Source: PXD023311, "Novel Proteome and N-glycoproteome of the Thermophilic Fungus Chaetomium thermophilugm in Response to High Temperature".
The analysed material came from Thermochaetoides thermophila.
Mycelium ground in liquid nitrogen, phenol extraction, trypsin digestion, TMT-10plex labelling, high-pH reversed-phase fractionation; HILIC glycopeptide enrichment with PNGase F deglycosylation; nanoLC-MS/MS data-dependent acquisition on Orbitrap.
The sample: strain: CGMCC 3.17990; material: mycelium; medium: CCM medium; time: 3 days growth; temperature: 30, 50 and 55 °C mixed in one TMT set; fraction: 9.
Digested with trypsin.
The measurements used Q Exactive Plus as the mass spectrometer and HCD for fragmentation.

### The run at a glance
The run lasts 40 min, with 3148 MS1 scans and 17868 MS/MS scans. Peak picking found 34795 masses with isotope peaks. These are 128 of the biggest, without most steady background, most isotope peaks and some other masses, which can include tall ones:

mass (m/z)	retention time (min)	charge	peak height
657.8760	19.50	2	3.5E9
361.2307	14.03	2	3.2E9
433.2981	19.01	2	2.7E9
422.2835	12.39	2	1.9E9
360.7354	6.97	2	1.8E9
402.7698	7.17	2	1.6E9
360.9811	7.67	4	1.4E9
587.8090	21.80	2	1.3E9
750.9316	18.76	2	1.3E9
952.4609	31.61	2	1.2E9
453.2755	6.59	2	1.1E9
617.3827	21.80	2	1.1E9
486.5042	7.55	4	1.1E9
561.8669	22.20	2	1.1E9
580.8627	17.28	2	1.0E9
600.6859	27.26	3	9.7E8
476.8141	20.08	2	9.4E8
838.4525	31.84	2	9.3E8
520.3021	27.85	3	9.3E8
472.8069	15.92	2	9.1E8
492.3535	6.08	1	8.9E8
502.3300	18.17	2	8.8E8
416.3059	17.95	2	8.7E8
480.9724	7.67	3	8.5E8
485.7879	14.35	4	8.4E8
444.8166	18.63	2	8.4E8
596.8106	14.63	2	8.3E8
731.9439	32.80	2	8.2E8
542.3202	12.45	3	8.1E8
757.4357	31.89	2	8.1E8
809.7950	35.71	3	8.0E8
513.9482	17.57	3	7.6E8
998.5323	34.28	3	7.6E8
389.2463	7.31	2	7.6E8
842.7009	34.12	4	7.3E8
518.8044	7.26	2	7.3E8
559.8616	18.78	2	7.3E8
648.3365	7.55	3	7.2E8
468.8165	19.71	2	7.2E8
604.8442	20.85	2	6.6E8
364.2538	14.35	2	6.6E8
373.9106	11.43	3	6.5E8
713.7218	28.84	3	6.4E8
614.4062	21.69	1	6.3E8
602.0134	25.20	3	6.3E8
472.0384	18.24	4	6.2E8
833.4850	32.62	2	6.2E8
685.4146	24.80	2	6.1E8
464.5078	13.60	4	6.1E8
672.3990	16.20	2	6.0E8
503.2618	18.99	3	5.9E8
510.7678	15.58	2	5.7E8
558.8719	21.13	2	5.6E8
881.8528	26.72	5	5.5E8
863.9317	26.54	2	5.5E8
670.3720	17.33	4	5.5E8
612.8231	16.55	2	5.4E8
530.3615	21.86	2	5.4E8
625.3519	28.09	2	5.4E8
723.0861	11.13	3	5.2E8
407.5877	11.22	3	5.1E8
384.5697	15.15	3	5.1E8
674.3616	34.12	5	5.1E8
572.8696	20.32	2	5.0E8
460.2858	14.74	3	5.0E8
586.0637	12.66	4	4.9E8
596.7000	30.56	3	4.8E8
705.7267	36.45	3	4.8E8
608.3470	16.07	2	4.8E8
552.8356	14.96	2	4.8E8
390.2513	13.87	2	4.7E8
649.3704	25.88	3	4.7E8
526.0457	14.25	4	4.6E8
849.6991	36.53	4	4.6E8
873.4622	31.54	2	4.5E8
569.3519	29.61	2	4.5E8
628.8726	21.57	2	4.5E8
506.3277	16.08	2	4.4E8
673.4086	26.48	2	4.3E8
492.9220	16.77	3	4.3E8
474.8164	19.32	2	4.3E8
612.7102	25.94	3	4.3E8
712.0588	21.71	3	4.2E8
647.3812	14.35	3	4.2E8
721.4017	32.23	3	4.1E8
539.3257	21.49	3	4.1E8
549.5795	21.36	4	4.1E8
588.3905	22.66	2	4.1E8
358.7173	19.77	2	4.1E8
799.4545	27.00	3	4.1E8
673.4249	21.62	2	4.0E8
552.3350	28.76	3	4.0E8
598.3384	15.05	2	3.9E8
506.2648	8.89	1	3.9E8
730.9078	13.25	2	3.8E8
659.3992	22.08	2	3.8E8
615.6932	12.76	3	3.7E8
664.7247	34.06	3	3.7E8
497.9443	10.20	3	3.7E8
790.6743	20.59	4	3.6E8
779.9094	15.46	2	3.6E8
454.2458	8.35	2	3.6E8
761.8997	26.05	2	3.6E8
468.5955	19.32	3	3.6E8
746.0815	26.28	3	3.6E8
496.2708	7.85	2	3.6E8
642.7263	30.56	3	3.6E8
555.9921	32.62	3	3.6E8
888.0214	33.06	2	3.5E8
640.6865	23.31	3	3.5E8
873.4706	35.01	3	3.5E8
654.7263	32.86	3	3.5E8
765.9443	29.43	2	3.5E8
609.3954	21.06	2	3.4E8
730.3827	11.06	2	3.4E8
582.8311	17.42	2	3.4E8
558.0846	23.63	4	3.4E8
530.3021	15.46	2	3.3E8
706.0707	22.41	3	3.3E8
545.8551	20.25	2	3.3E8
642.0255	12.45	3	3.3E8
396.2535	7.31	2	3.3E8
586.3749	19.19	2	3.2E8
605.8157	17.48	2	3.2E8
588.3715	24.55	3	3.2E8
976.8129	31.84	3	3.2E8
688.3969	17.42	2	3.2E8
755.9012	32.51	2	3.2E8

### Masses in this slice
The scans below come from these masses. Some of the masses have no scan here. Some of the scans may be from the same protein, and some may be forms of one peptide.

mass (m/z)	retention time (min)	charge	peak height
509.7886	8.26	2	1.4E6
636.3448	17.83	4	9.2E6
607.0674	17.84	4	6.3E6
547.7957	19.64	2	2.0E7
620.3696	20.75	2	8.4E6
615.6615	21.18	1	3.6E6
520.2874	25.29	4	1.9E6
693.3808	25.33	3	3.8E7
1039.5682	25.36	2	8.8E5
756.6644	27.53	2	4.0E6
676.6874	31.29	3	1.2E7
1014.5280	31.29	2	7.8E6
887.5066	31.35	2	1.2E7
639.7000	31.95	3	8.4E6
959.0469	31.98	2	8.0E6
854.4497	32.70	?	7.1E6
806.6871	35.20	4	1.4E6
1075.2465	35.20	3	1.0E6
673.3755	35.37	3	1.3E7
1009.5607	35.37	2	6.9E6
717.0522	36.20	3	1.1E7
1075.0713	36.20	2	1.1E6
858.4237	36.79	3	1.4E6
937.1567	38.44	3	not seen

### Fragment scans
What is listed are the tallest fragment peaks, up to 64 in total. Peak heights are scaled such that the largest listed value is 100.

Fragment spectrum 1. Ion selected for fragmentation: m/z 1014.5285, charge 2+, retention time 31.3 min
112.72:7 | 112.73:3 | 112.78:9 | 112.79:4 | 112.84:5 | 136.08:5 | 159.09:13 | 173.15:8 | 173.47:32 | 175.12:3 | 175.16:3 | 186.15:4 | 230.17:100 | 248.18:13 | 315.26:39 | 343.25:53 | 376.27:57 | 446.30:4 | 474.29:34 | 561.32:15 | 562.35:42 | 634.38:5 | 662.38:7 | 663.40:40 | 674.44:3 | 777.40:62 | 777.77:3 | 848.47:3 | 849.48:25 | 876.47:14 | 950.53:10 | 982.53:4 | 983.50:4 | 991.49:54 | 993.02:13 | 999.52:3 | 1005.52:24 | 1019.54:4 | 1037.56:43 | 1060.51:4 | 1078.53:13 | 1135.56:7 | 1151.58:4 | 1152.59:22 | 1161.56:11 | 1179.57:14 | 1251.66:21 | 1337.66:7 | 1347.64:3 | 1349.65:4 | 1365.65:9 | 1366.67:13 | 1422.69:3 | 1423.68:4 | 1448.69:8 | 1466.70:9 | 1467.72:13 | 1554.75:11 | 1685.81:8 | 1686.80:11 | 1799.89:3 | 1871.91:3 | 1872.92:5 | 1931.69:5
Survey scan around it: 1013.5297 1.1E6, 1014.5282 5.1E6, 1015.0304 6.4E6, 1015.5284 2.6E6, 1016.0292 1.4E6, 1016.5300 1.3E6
Peak labels:
* 376.27 = y1
* 562.35 = y2
* 663.40 = y3
* 849.48 = y4
* 950.53 = y5
* 1037.56 = y6
* 1152.59 = y7
* 1251.66 = y8
* 1366.67 = y9
* 1467.72 = y10
* 1554.75 = y11
* 1685.81 = y12
* 343.25 = b1
* 474.29 = b2
* 561.32 = b3
* 662.38 = b4
* 777.40 = b5
* 876.47 = b6
* 991.49 = b7
* 1078.53 = b8
* 1179.57 = b9
* 1365.65 = b10
* 1466.70 = b11
* 1135.56 = y7-NH3
* 1349.65 = y9-NH3
* 1060.51 = b8-H2O
* 1161.56 = b9-H2O
* 1347.64 = b10-H2O
* 1448.69 = b11-H2O
* 315.26 = a1
* 446.30 = a2
* 634.38 = a4
* 848.47 = a6
* 1151.58 = a9
* 1337.66 = a10
* 1005.52 = p-H2O²⁺
* 159.09 = imm(W)
* 230.17 = tag ion
* 1686.80 = y12+i
Suggested sequence: [+229.1629]-IMSTDVDSTWTWK[+229.1629] - 0.99

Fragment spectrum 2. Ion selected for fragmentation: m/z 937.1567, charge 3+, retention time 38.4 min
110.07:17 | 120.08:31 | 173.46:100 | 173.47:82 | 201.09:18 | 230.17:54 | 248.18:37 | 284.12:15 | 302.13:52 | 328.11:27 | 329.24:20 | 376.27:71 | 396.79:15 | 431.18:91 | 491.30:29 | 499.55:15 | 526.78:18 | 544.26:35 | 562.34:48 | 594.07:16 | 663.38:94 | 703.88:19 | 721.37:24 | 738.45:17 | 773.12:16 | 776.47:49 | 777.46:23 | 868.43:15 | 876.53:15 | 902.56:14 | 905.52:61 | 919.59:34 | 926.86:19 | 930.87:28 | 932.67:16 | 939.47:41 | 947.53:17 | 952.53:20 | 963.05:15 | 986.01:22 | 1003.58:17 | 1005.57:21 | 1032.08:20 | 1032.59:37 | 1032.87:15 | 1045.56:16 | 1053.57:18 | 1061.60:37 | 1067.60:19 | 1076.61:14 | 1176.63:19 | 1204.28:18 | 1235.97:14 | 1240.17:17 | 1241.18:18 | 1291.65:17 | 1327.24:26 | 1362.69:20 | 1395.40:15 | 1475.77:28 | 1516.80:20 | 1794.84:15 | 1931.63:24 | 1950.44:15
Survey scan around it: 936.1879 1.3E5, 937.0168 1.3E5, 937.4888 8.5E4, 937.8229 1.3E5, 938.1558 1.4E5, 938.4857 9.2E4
Peak labels:
* 376.27 = y1
* 491.30 = y2
* 562.34 = y3
* 663.38 = y4
* 776.47 = y5
* 905.52 = y6
* 1061.60 = y8
* 1176.63 = y9
* 1291.65 = y10
* 1362.69 = y11
* 1475.77 = y12
* 302.13 = b3
* 431.18 = b4
* 544.26 = b5
* 284.12 = b3-H2O
* 230.17 = tag ion
Suggested sequence: [+42.0106]-STAELATSYAALILADDGVEITADK[+229.1629] - 0.99

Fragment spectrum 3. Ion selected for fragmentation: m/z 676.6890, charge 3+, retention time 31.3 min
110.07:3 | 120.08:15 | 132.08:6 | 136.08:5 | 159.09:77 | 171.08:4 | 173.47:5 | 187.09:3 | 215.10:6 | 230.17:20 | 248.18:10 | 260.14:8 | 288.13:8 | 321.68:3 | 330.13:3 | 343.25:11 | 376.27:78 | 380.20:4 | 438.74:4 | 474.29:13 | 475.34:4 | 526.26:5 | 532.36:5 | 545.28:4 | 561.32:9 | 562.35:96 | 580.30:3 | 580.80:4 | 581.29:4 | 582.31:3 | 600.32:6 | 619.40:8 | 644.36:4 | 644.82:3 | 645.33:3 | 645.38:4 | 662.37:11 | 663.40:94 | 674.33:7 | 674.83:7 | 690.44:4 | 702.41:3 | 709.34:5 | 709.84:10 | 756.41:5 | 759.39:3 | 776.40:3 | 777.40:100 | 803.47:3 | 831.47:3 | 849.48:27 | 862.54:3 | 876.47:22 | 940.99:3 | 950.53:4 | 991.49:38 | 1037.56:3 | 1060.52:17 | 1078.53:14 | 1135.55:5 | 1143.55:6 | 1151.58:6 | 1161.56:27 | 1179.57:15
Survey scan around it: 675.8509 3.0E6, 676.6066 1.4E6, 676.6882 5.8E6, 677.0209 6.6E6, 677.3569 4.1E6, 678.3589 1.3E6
Same neutral mass as scan 1, in a different charge state and at about the same time. The peaks in common include scan 1's b8, b9, y1, y2, y3, y4, y5 and y6.
Peak labels:
* 376.27 = y1
* 562.35 = y2
* 663.40 = y3
* 849.48 = y4
* 950.53 = y5
* 1037.56 = y6
* 343.25 = b1
* 474.29 = b2
* 662.37 = b4
* 777.40 = b5
* 876.47 = b6
* 991.49 = b7
* 1078.53 = b8
* 1179.57 = b9
* 645.38 = y3-H2O
* 831.47 = y4-H2O
* 644.36 = b4-H2O
* 759.39 = b5-H2O
* 1060.52 = b8-H2O
* 1161.56 = b9-H2O
* 1151.58 = a9
* 215.10 = internal-DV
* 260.14 = internal-TW-CO
* 288.13 = internal-TW
* 330.13 = internal-DVD
* 159.09 = imm(W)
* 230.17 = tag ion
Suggested sequence: [+229.1629]-IMSTDVDSTWTWK[+229.1629] - 0.99

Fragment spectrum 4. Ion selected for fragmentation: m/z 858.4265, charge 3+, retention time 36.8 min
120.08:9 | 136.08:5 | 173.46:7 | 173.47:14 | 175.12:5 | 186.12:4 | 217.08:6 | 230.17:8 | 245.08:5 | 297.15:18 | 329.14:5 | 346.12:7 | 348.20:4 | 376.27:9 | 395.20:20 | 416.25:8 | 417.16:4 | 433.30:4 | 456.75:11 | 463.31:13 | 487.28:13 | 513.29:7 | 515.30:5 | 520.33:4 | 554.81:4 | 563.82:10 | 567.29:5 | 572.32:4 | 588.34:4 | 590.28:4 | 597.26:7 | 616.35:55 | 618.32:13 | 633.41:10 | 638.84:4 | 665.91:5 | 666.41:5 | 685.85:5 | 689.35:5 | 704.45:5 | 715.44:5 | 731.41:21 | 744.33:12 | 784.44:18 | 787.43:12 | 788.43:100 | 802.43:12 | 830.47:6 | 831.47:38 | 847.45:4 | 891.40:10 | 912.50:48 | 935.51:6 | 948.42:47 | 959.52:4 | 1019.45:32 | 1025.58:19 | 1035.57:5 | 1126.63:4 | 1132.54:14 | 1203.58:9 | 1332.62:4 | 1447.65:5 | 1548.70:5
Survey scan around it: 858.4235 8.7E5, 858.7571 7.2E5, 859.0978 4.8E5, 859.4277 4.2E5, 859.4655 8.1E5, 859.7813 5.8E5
Peak labels:
* 175.12 = y1
* 395.20 = y3
* 597.26 = y5
* 744.33 = y6
* 891.40 = y7
* 948.42 = y8
* 1019.45 = y9
* 1132.54 = y10
* 1203.58 = y11
* 1332.62 = y12
* 1447.65 = y13
* 1548.70 = y14
* 515.30 = b3
* 616.35 = b4
* 784.44 = b6
* 912.50 = b7
* 1025.58 = b8
* 1126.63 = b9
* 217.08 = internal-TD
* 245.08 = internal-DE
* 297.15 = internal-PAQ
* 346.12 = internal-TDE
* 417.16 = internal-TDEA
* 120.08 = imm(F)
* 136.08 = imm(Y)
* 230.17 = tag ion
Suggested sequence: [+229.1629]-GDLTPAQITDEALAGFFSDYGR - 0.99

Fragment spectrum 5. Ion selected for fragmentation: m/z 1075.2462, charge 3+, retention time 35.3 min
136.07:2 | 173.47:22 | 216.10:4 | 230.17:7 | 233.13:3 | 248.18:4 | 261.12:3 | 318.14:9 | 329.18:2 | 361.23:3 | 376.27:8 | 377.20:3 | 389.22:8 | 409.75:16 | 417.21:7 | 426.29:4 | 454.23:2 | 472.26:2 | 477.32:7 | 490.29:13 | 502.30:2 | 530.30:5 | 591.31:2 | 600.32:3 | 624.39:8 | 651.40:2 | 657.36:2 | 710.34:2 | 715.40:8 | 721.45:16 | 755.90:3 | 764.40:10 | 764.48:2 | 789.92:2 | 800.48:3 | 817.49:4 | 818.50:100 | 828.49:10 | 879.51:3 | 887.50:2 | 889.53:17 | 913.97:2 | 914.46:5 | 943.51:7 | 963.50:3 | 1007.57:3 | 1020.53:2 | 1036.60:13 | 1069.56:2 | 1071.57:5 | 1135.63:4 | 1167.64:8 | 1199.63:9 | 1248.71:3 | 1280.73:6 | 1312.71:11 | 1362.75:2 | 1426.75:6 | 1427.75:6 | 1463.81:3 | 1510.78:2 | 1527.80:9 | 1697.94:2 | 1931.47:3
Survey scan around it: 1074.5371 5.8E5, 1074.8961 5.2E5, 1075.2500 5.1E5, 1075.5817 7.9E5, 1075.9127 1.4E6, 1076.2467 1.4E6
Peak labels:
* 376.27 = y1
* 477.32 = y2
* 624.39 = y3
* 721.45 = y4
* 361.23 = y4²⁺
* 818.50 = y5
* 409.75 = y5²⁺
* 889.53 = y6
* 1036.60 = y7
* 1167.64 = y8
* 1280.73 = y9
* 377.20 = b1
* 490.29 = b2
* 715.40 = b4
* 828.49 = b5
* 943.51 = b6
* 1071.57 = b7
* 1199.63 = b8
* 1312.71 = b9
* 1426.75 = b10
* 1527.80 = b11
* 800.48 = y5-H2O
* 426.29 = b2-CH4SO
* 651.40 = b4-CH4SO
* 764.48 = b5-CH4SO
* 879.51 = b6-CH4SO
* 1007.57 = b7-CH4SO
* 1135.63 = b8-CH4SO
* 1248.71 = b9-CH4SO
* 1362.75 = b10-CH4SO
* 1463.81 = b11-CH4SO
* 1510.78 = b11-NH3
* 1069.56 = p-NH3³⁺
* 216.10 = internal-NT
* 233.13 = internal-PY-CO
* 261.12 = internal-PY
* 318.14 = internal-PYG
* 329.18 = internal-LNT
* 417.21 = internal-PYGV
* 454.23 = internal-PQID
* 530.30 = internal-PYGVL
* 710.34 = internal-PQIDQQ
* 136.07 = imm(Y)
* 230.17 = tag ion
* 1427.75 = b10+i
Suggested sequence: [+229.1629]-M[+15.9949]IPQIDQQLNTPYGVLMFAPPFTK[+229.1629] - 0.99

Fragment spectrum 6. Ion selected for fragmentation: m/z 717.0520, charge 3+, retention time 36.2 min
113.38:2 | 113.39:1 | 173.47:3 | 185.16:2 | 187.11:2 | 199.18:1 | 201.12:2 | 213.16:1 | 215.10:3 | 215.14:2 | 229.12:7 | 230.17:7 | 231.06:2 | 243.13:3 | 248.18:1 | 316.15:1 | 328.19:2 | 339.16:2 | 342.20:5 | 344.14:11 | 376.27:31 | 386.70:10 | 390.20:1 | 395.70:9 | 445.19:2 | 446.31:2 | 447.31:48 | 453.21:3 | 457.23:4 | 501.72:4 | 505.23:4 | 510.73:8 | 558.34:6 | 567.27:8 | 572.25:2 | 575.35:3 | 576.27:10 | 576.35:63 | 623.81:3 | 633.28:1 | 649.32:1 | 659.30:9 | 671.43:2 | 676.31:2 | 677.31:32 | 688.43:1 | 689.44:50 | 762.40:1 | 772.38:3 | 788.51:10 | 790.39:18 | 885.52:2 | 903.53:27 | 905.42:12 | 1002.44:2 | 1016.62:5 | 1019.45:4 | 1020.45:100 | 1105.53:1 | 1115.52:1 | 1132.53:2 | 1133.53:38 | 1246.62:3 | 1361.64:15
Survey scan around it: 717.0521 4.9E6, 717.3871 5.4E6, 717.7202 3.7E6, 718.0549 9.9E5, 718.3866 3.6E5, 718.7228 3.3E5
Peak labels:
* 376.27 = y1
* 447.31 = y2
* 576.35 = y3
* 689.44 = y4
* 788.51 = y5
* 903.53 = y6
* 1016.62 = y7
* 390.20 = b1
* 505.23 = b2
* 677.31 = b4
* 790.39 = b5
* 905.42 = b6
* 1020.45 = b7
* 1133.53 = b8
* 1246.62 = b9
* 1361.64 = b10
* 558.34 = y3-H2O
* 671.43 = y4-H2O
* 885.52 = y6-H2O
* 659.30 = b4-H2O
* 772.38 = b5-H2O
* 1002.44 = b7-H2O
* 1115.52 = b8-H2O
* 649.32 = a4
* 762.40 = a5
* 185.16 = internal-VL-CO
* 187.11 = internal-DV-CO
* 201.12 = internal-ID-CO
* 213.16 = internal-VL
* 215.10 = internal-DV
* 215.14 = internal-TI
* 229.12 = internal-ID
* 231.06 = internal-DD
* 243.13 = internal-LE
* 328.19 = internal-IDV
* 342.20 = internal-DLI
* 344.14 = internal-IDD
* 445.19 = internal-TIDD
* 457.23 = internal-IDDL
* 230.17 = tag ion
Suggested sequence: [+229.1629]-C[+57.0215]DATIDDLIDVLEAK[+229.1629] - 0.99

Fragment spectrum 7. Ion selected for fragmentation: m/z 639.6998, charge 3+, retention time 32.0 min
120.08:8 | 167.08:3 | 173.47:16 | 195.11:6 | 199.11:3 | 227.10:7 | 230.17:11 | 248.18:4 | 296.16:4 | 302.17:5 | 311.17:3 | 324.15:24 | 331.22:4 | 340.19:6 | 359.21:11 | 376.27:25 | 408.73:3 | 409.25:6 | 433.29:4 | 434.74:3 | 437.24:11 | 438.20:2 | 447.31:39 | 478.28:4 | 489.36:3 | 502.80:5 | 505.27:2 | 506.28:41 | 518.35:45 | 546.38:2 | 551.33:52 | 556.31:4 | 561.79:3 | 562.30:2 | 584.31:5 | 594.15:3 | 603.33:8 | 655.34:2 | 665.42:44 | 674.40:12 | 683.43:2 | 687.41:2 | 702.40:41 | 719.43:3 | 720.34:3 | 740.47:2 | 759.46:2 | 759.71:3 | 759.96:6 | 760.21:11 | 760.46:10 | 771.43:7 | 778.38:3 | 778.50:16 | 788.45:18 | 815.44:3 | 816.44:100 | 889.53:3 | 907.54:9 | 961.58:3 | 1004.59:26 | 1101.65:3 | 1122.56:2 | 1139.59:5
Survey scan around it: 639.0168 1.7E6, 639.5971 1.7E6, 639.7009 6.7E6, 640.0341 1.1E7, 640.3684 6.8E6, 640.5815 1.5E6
Peak labels:
* 376.27 = y1
* 447.31 = y2
* 518.35 = y3
* 665.42 = y4
* 778.50 = y5
* 907.54 = y6
* 1004.59 = y7
* 502.80 = y7²⁺
* 1101.65 = y8
* 551.33 = y8²⁺
* 359.21 = b1
* 506.28 = b2
* 603.33 = b3
* 702.40 = b4
* 816.44 = b5
* 1139.59 = b8
* 889.53 = y6-H2O
* 771.43 = y12-NH3²⁺
* 1122.56 = b8-NH3
* 331.22 = a1
* 478.28 = a2
* 674.40 = a4
* 788.45 = a5
* 195.11 = internal-PP
* 199.11 = internal-PE-CO
* 227.10 = internal-PE
* 311.17 = internal-PVN
* 324.15 = internal-PPE
* 340.19 = internal-PEL
* 437.24 = internal-PPEL
* 438.20 = internal-NPPE
* 505.27 = internal-PVNPP
* 584.31 = internal-PPELF
* 655.34 = internal-PPELFA
* 120.08 = imm(F)
* 230.17 = tag ion
Suggested sequence: [+229.1629]-EFPVNPPELFAAK[+229.1629] - 0.99

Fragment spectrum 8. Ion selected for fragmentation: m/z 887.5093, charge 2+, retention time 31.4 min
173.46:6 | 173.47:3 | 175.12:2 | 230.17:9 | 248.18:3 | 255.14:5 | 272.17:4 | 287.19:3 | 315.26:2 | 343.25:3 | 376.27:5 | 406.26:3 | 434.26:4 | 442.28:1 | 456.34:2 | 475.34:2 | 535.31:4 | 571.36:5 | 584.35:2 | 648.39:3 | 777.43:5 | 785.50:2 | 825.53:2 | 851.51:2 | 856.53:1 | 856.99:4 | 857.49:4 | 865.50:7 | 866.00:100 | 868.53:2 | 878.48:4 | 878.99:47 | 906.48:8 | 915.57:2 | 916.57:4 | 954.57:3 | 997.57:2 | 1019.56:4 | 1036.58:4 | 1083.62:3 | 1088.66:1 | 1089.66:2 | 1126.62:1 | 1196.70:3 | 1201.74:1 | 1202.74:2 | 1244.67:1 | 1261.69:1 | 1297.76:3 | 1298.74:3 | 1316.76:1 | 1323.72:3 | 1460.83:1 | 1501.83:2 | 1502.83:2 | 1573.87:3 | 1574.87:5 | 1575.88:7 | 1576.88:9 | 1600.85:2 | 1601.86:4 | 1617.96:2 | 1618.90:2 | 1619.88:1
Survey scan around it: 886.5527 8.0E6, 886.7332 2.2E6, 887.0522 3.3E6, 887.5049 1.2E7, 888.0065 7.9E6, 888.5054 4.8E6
Peak labels: none
Suggested sequence: no confident match

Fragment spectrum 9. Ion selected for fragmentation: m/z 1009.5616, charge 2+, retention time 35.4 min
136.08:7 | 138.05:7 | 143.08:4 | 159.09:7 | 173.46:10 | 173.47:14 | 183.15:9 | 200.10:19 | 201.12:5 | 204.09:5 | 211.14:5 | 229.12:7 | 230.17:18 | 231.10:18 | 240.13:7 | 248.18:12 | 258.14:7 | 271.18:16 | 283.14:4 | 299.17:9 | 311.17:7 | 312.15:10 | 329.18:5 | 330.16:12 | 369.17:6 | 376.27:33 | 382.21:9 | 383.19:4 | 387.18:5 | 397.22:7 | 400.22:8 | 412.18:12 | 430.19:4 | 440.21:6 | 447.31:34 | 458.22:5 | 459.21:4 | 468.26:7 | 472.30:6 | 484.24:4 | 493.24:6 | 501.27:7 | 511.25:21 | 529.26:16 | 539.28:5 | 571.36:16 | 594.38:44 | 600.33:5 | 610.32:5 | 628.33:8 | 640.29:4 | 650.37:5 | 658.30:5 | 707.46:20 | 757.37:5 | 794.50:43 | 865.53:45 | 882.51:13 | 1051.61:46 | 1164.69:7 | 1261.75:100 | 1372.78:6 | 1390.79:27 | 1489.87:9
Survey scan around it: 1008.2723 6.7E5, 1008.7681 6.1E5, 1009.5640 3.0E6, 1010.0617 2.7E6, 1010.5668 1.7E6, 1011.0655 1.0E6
Peak labels:
* 376.27 = y1
* 447.31 = y2
* 594.38 = y3
* 707.46 = y4
* 794.50 = y5
* 865.53 = y6
* 1051.61 = y7
* 1164.69 = y8
* 1261.75 = y9
* 1390.79 = y10
* 1489.87 = y11
* 143.08 = b2
* 200.10 = b3
* 299.17 = b4
* 400.22 = b5
* 529.26 = b6
* 628.33 = b7
* 757.37 = b8
* 1372.78 = y10-H2O
* 382.21 = b5-H2O
* 511.25 = b6-H2O
* 610.32 = b7-H2O
* 271.18 = a4
* 501.27 = a6
* 600.33 = a7
* 183.15 = internal-PI-CO
* 201.12 = internal-VT
* 211.14 = internal-PI
* 229.12 = internal-EV
* 231.10 = internal-TE
* 240.13 = internal-GVT-H2O
* 258.14 = internal-GVT
* 312.15 = internal-VTE-H2O
* 329.18 = internal-AGVT
* 330.16 = internal-VTE
* 387.18 = internal-GVTE
* 397.22 = internal-PIW
* 459.21 = internal-TEVE
* 468.26 = internal-PIWA
* 159.09 = imm(W)
* 230.17 = tag ion
Suggested sequence: AAGVTEVEPIWASLFAK[+229.1629] - 0.99

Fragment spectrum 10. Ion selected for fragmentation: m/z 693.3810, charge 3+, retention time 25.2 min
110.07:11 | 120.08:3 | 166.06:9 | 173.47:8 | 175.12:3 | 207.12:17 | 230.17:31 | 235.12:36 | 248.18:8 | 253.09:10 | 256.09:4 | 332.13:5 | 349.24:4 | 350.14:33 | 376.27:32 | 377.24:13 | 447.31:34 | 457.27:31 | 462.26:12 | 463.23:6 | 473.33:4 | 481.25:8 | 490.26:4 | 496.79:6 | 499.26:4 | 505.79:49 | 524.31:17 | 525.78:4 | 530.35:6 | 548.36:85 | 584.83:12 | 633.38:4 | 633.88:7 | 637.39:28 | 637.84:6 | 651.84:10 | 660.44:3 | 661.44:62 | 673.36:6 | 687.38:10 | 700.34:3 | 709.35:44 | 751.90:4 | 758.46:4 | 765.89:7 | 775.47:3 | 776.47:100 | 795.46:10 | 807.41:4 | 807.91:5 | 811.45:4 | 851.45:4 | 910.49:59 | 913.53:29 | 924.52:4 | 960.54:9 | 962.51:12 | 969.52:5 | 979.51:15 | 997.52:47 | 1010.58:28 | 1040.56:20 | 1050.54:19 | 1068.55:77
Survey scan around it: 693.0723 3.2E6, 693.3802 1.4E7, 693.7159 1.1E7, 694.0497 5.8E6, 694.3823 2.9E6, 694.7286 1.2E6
Peak labels:
* 376.27 = y1
* 447.31 = y2
* 548.36 = y3
* 661.44 = y4
* 776.47 = y5
* 913.53 = y6
* 457.27 = y6²⁺
* 1010.58 = y7
* 505.79 = y7²⁺
* 584.83 = y9²⁺
* 481.25 = y12³⁺
* 851.45 = y14²⁺
* 377.24 = b1
* 524.31 = b2
* 637.39 = b3
* 795.46 = b5
* 910.49 = b6
* 997.52 = b7
* 1068.55 = b8
* 651.84 = b10²⁺
* 709.35 = b11²⁺
* 765.89 = b12²⁺
* 530.35 = y3-H2O
* 758.46 = y5-H2O
* 496.79 = y7-H2O²⁺
* 979.51 = b7-H2O
* 1050.54 = b8-H2O
* 700.34 = b11-H2O²⁺
* 807.41 = b13-H2O²⁺
* 349.24 = a1
* 969.52 = a7
* 1040.56 = a8
* 687.38 = p-H2O³⁺
* 207.12 = internal-PH-CO
* 235.12 = internal-PH
* 253.09 = internal-HD
* 350.14 = internal-PHD
* 463.23 = internal-PHDI
* 110.07 = imm(H)
* 120.08 = imm(F)
* 230.17 = tag ion
* 807.91 = b13-H2O²⁺+i
Suggested sequence: [+229.1629]-FFLGTDSAPHDITAK[+229.1629] - 0.99

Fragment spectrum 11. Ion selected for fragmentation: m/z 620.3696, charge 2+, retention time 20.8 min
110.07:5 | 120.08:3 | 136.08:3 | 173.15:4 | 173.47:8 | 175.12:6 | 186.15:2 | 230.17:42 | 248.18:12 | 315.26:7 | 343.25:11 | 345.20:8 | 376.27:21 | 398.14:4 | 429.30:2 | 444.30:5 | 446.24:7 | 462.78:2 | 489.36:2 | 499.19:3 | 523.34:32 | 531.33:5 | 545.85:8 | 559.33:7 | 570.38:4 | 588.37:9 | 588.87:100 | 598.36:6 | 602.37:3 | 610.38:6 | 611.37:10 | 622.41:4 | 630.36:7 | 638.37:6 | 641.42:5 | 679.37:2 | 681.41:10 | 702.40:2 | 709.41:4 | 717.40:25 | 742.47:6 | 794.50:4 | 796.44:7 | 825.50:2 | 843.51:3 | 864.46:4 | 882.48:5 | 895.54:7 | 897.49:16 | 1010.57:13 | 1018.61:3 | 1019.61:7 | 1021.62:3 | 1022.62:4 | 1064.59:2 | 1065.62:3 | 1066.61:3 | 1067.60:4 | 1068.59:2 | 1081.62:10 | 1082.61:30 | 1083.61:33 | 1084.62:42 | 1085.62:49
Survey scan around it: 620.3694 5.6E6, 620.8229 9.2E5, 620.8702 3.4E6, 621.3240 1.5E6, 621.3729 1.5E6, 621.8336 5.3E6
Peak labels:
* 376.27 = y1
* 523.34 = y2
* 638.37 = y3
* 709.41 = y4
* 796.44 = y5
* 897.49 = y6
* 343.25 = b1
* 444.30 = b2
* 531.33 = b3
* 602.37 = b4
* 717.40 = b5
* 864.46 = b6
* 315.26 = a1
* 611.37 = p-H2O²⁺
* 120.08 = imm(F)
* 230.17 = tag ion
Suggested sequence: [+229.1629]-LTSADFK[+229.1629] - 0.85

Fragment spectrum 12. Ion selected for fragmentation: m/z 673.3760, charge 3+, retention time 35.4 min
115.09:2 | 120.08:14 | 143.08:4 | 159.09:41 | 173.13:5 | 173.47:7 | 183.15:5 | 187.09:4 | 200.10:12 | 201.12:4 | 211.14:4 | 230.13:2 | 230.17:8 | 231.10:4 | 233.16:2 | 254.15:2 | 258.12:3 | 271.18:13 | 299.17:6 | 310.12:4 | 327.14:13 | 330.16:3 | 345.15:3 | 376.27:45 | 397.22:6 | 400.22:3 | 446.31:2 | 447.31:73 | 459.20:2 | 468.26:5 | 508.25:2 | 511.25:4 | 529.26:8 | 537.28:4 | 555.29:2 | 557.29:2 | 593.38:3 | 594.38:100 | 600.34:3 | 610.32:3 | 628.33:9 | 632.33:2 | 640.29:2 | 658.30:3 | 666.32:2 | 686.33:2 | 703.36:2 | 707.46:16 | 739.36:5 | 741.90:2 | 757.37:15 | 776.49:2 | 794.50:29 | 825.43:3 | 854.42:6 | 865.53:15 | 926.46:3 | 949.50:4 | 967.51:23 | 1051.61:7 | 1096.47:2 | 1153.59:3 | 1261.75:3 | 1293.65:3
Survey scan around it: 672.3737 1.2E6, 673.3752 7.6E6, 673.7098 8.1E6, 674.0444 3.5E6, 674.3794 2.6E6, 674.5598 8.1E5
Same neutral mass as scan 9, in a different charge state and at about the same time. Recurring here: scan 9's y1, y2, y3, y4, y5, y6, y7 and y9.
Peak labels:
* 376.27 = y1
* 447.31 = y2
* 594.38 = y3
* 707.46 = y4
* 794.50 = y5
* 865.53 = y6
* 1051.61 = y7
* 1261.75 = y9
* 143.08 = b2
* 200.10 = b3
* 299.17 = b4
* 400.22 = b5
* 529.26 = b6
* 628.33 = b7
* 757.37 = b8
* 854.42 = b9
* 967.51 = b10
* 1153.59 = b11
* 776.49 = y5-H2O
* 511.25 = b6-H2O
* 610.32 = b7-H2O
* 739.36 = b8-H2O
* 949.50 = b10-H2O
* 1293.65 = b13-H2O
* 115.09 = a2
* 271.18 = a4
* 600.34 = a7
* 173.13 = internal-VT-CO
* 183.15 = internal-PI-CO
* 201.12 = internal-VT
* 211.14 = internal-PI
* 230.13 = internal-WA-CO
* 231.10 = internal-TE
* 258.12 = internal-WA
* 327.14 = internal-WAS-H2O
* 330.16 = internal-VTE
* 345.15 = internal-WAS
* 397.22 = internal-PIW
* 459.20 = internal-TEVE
* 468.26 = internal-PIWA
* 555.29 = internal-PIWAS
* 120.08 = imm(F)
* 159.09 = imm(W)
* 230.17 = tag ion
Suggested sequence: AAGVTEVEPIWASLFAK[+229.1629] - 0.99

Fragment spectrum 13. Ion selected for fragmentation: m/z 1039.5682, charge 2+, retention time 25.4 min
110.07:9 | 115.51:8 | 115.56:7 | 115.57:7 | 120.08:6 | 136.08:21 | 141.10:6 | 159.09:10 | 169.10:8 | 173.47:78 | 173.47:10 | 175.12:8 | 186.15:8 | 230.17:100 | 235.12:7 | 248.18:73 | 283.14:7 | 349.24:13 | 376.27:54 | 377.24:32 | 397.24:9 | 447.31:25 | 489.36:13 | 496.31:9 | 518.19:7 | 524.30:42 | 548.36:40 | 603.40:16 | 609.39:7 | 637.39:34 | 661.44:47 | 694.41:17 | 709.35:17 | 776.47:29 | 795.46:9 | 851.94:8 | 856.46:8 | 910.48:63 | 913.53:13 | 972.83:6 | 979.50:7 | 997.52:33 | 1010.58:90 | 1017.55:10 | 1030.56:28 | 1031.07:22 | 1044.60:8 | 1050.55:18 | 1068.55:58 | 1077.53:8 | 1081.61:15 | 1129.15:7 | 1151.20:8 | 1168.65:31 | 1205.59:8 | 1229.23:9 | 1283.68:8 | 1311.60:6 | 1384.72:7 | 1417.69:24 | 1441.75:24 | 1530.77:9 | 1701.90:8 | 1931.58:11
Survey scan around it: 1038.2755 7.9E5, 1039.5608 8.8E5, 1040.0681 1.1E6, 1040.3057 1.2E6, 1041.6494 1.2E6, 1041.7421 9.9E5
The same neutral mass as scan 10, at another charge and at about the same time. Recurring here: scan 10's b11²⁺, y1, y2, y3, y4, y5, y6 and y7.
Peak labels:
* 376.27 = y1
* 447.31 = y2
* 548.36 = y3
* 661.44 = y4
* 776.47 = y5
* 913.53 = y6
* 1010.58 = y7
* 1081.61 = y8
* 1168.65 = y9
* 1283.68 = y10
* 1384.72 = y11
* 1441.75 = y12
* 1701.90 = y14
* 377.24 = b1
* 524.30 = b2
* 637.39 = b3
* 694.41 = b4
* 795.46 = b5
* 910.48 = b6
* 997.52 = b7
* 1068.55 = b8
* 1417.69 = b11
* 709.35 = b11²⁺
* 1530.77 = b12
* 979.50 = b7-H2O
* 1050.55 = b8-H2O
* 349.24 = a1
* 496.31 = a2
* 609.39 = a3
* 1030.56 = p-H2O²⁺
* 141.10 = internal-AP-CO
* 169.10 = internal-AP
* 235.12 = internal-PH
* 110.07 = imm(H)
* 120.08 = imm(F)
* 230.17 = tag ion
Suggested sequence: [+229.1629]-FFLGTDSAPHDITAK[+229.1629] - 0.99

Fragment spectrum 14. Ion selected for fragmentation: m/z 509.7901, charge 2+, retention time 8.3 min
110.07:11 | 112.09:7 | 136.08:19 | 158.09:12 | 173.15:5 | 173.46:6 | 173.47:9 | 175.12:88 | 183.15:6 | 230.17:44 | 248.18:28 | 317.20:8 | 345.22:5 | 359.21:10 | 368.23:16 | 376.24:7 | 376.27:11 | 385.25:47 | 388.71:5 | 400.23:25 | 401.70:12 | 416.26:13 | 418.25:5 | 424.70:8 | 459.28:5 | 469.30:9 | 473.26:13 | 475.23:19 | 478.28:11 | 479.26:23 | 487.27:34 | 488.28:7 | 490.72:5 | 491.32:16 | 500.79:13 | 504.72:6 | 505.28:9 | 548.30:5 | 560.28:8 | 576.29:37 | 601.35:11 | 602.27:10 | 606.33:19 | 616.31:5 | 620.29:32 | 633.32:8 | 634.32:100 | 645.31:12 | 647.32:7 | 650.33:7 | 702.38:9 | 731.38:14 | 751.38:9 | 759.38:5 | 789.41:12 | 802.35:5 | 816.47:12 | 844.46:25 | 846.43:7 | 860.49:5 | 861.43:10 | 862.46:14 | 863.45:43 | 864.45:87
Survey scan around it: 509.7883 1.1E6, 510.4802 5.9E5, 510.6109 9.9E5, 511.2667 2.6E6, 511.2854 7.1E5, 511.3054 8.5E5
Peak labels:
* 175.12 = y1
* 385.25 = y3
* 702.38 = y6
* 317.20 = b1
* 418.25 = b2
* 505.28 = b3
* 634.32 = b4
* 731.38 = b5
* 844.46 = b6
* 158.09 = y1-NH3
* 368.23 = y3-NH3
* 487.27 = b3-H2O
* 616.31 = b4-H2O
* 606.33 = a4
* 816.47 = a6
* 112.09 = imm(R-NH3)
* 230.17 = tag ion
Suggested sequence: [+229.1629]-STSEPIR - 0.95

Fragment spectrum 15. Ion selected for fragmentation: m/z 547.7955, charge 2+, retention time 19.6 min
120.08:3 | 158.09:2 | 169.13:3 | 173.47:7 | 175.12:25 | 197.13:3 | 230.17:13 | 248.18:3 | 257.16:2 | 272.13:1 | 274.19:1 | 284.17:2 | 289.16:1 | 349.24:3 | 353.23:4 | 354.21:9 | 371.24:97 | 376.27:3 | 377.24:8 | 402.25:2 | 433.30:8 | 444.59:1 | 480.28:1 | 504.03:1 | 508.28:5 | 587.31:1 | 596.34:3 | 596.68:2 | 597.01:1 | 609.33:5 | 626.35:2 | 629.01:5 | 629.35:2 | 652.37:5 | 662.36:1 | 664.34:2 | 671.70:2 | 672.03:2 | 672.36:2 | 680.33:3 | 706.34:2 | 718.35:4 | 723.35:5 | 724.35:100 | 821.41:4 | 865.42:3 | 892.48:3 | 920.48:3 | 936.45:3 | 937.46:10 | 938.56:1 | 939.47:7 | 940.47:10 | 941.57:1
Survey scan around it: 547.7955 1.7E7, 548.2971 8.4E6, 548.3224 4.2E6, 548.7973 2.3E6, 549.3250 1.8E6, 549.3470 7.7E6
Peak labels:
* 175.12 = y1
* 274.19 = y2
* 371.24 = y3
* 587.31 = y5
* 718.35 = y6
* 377.24 = b1
* 508.28 = b2
* 609.33 = b3
* 724.35 = b4
* 821.41 = b5
* 920.48 = b6
* 158.09 = y1-NH3
* 257.16 = y2-NH3
* 353.23 = y3-H2O
* 354.21 = y3-NH3
* 706.34 = b4-H2O
* 349.24 = a1
* 480.28 = a2
* 892.48 = a6
* 169.13 = internal-PV-CO
* 197.13 = internal-PV
* 120.08 = imm(F)
* 230.17 = tag ion
Suggested sequence: [+229.1629]-FMTDPVR - 0.99

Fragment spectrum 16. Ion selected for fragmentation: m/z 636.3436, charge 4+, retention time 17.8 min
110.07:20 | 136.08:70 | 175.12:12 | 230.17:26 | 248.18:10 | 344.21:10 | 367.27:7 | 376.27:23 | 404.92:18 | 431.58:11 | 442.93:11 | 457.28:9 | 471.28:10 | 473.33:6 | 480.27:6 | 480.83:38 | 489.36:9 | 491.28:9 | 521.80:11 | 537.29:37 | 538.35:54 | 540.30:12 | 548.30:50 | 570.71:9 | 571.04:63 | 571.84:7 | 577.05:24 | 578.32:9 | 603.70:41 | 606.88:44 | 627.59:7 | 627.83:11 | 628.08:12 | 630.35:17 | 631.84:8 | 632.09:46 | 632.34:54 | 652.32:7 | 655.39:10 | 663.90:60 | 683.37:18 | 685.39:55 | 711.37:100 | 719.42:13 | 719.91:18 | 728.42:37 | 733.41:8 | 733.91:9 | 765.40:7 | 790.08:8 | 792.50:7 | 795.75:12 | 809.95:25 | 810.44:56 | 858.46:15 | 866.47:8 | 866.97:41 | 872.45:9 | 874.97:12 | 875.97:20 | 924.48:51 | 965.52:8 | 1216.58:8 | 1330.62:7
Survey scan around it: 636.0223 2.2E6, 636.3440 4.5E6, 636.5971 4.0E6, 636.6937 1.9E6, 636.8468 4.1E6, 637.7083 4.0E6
Peak labels:
* 376.27 = y1
* 367.27 = y2²⁺
* 480.83 = y4²⁺
* 538.35 = y5²⁺
* 606.88 = y6²⁺
* 404.92 = y6³⁺
* 663.90 = y7²⁺
* 442.93 = y7³⁺
* 728.42 = y8²⁺
* 809.95 = y9²⁺
* 540.30 = y9³⁺
* 866.97 = y10²⁺
* 578.32 = y10³⁺
* 344.21 = b1
* 491.28 = b2
* 548.30 = b3
* 711.37 = b4
* 810.44 = b5
* 924.48 = b6
* 1216.58 = b8
* 1330.62 = b9
* 655.39 = y7-NH3²⁺
* 719.42 = y8-H2O²⁺
* 719.91 = y8-NH3²⁺
* 858.46 = y10-NH3²⁺
* 683.37 = a4
* 631.84 = p-H2O⁴⁺
* 632.09 = p-NH3⁴⁺
* 110.07 = imm(H)
* 136.08 = imm(Y)
* 230.17 = tag ion
* 632.34 = p-NH3⁴⁺+i
Suggested sequence: [+229.1629]-NFGYVNYENHDNLK[+229.1629]K[+229.1629] - 0.99

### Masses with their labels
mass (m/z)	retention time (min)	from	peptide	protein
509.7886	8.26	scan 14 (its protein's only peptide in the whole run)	[+229.1629]-STSEPIR	Secreted protein (G0SFS7) (rests on one peptide)
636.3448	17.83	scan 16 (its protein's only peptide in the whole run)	[+229.1629]-NFGYVNYENHDNLK[+229.1629]K[+229.1629]	Probable 26S proteasome regulatory subunit p27 (G0SBL2) (rests on one peptide)
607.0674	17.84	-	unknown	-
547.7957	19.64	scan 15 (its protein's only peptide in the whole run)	[+229.1629]-FMTDPVR	RNA helicase (G0S768) (rests on one peptide)
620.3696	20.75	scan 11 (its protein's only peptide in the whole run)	[+229.1629]-LTSADFK[+229.1629]	Putative rho1 guanine nucleotide exchange factor (G0S1F9) (rests on one peptide)
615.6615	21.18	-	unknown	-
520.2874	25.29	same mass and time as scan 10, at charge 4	[+229.1629]-FFLGTDSAPHDITAK[+229.1629]	dihydroorotase (G0SED9)
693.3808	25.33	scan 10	[+229.1629]-FFLGTDSAPHDITAK[+229.1629]	dihydroorotase (G0SED9)
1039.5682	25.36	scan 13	[+229.1629]-FFLGTDSAPHDITAK[+229.1629]	dihydroorotase (G0SED9)
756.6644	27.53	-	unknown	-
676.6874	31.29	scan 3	[+229.1629]-IMSTDVDSTWTWK[+229.1629]	Uricase (G0SFM4)
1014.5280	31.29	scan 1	[+229.1629]-IMSTDVDSTWTWK[+229.1629]	Uricase (G0SFM4)
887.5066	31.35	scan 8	unknown	-
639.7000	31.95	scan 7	[+229.1629]-EFPVNPPELFAAK[+229.1629]	Uricase (G0SFM4)
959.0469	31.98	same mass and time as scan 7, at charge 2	[+229.1629]-EFPVNPPELFAAK[+229.1629]	Uricase (G0SFM4)
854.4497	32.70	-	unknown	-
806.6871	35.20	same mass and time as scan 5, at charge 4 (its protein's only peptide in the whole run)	[+229.1629]-M[+15.9949]IPQIDQQLNTPYGVLMFAPPFTK[+229.1629]	Uncharacterized protein (G0S347) (rests on one peptide)
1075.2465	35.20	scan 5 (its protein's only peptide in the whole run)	[+229.1629]-M[+15.9949]IPQIDQQLNTPYGVLMFAPPFTK[+229.1629]	Uncharacterized protein (G0S347) (rests on one peptide)
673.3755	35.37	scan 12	AAGVTEVEPIWASLFAK[+229.1629]	Large ribosomal subunit protein P1 (G0SEG9)
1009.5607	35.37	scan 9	AAGVTEVEPIWASLFAK[+229.1629]	Large ribosomal subunit protein P1 (G0SEG9)
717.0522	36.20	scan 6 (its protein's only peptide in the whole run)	[+229.1629]-C[+57.0215]DATIDDLIDVLEAK[+229.1629]	Putative GTP-binding protein (G0S5A5) (rests on one peptide)
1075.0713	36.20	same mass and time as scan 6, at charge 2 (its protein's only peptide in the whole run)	[+229.1629]-C[+57.0215]DATIDDLIDVLEAK[+229.1629]	Putative GTP-binding protein (G0S5A5) (rests on one peptide)
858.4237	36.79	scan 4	[+229.1629]-GDLTPAQITDEALAGFFSDYGR	dihydroorotase (G0SED9)
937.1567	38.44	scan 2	[+42.0106]-STAELATSYAALILADDGVEITADK[+229.1629]	Large ribosomal subunit protein P1 (G0SEG9)

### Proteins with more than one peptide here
- Scans 1, 3 and 7: 2 peptides of Uricase (CTHT_0071370, G0SFM4, Chaetomium thermophilum). These scans cover residues 71-83 and 177-189 of its 295 residues.
- Scans 2, 9 and 12: 2 peptides of Large ribosomal subunit protein P1 (CTHT_0063710, G0SEG9, Chaetomium thermophilum). These scans cover residues 2-26 and 33-49 of its 111 residues.
- Scans 4, 10 and 13: 2 peptides of dihydroorotase (CTHT_0063400, G0SED9, Chaetomium thermophilum). These scans cover residues 244-258 and 289-310 of its 358 residues.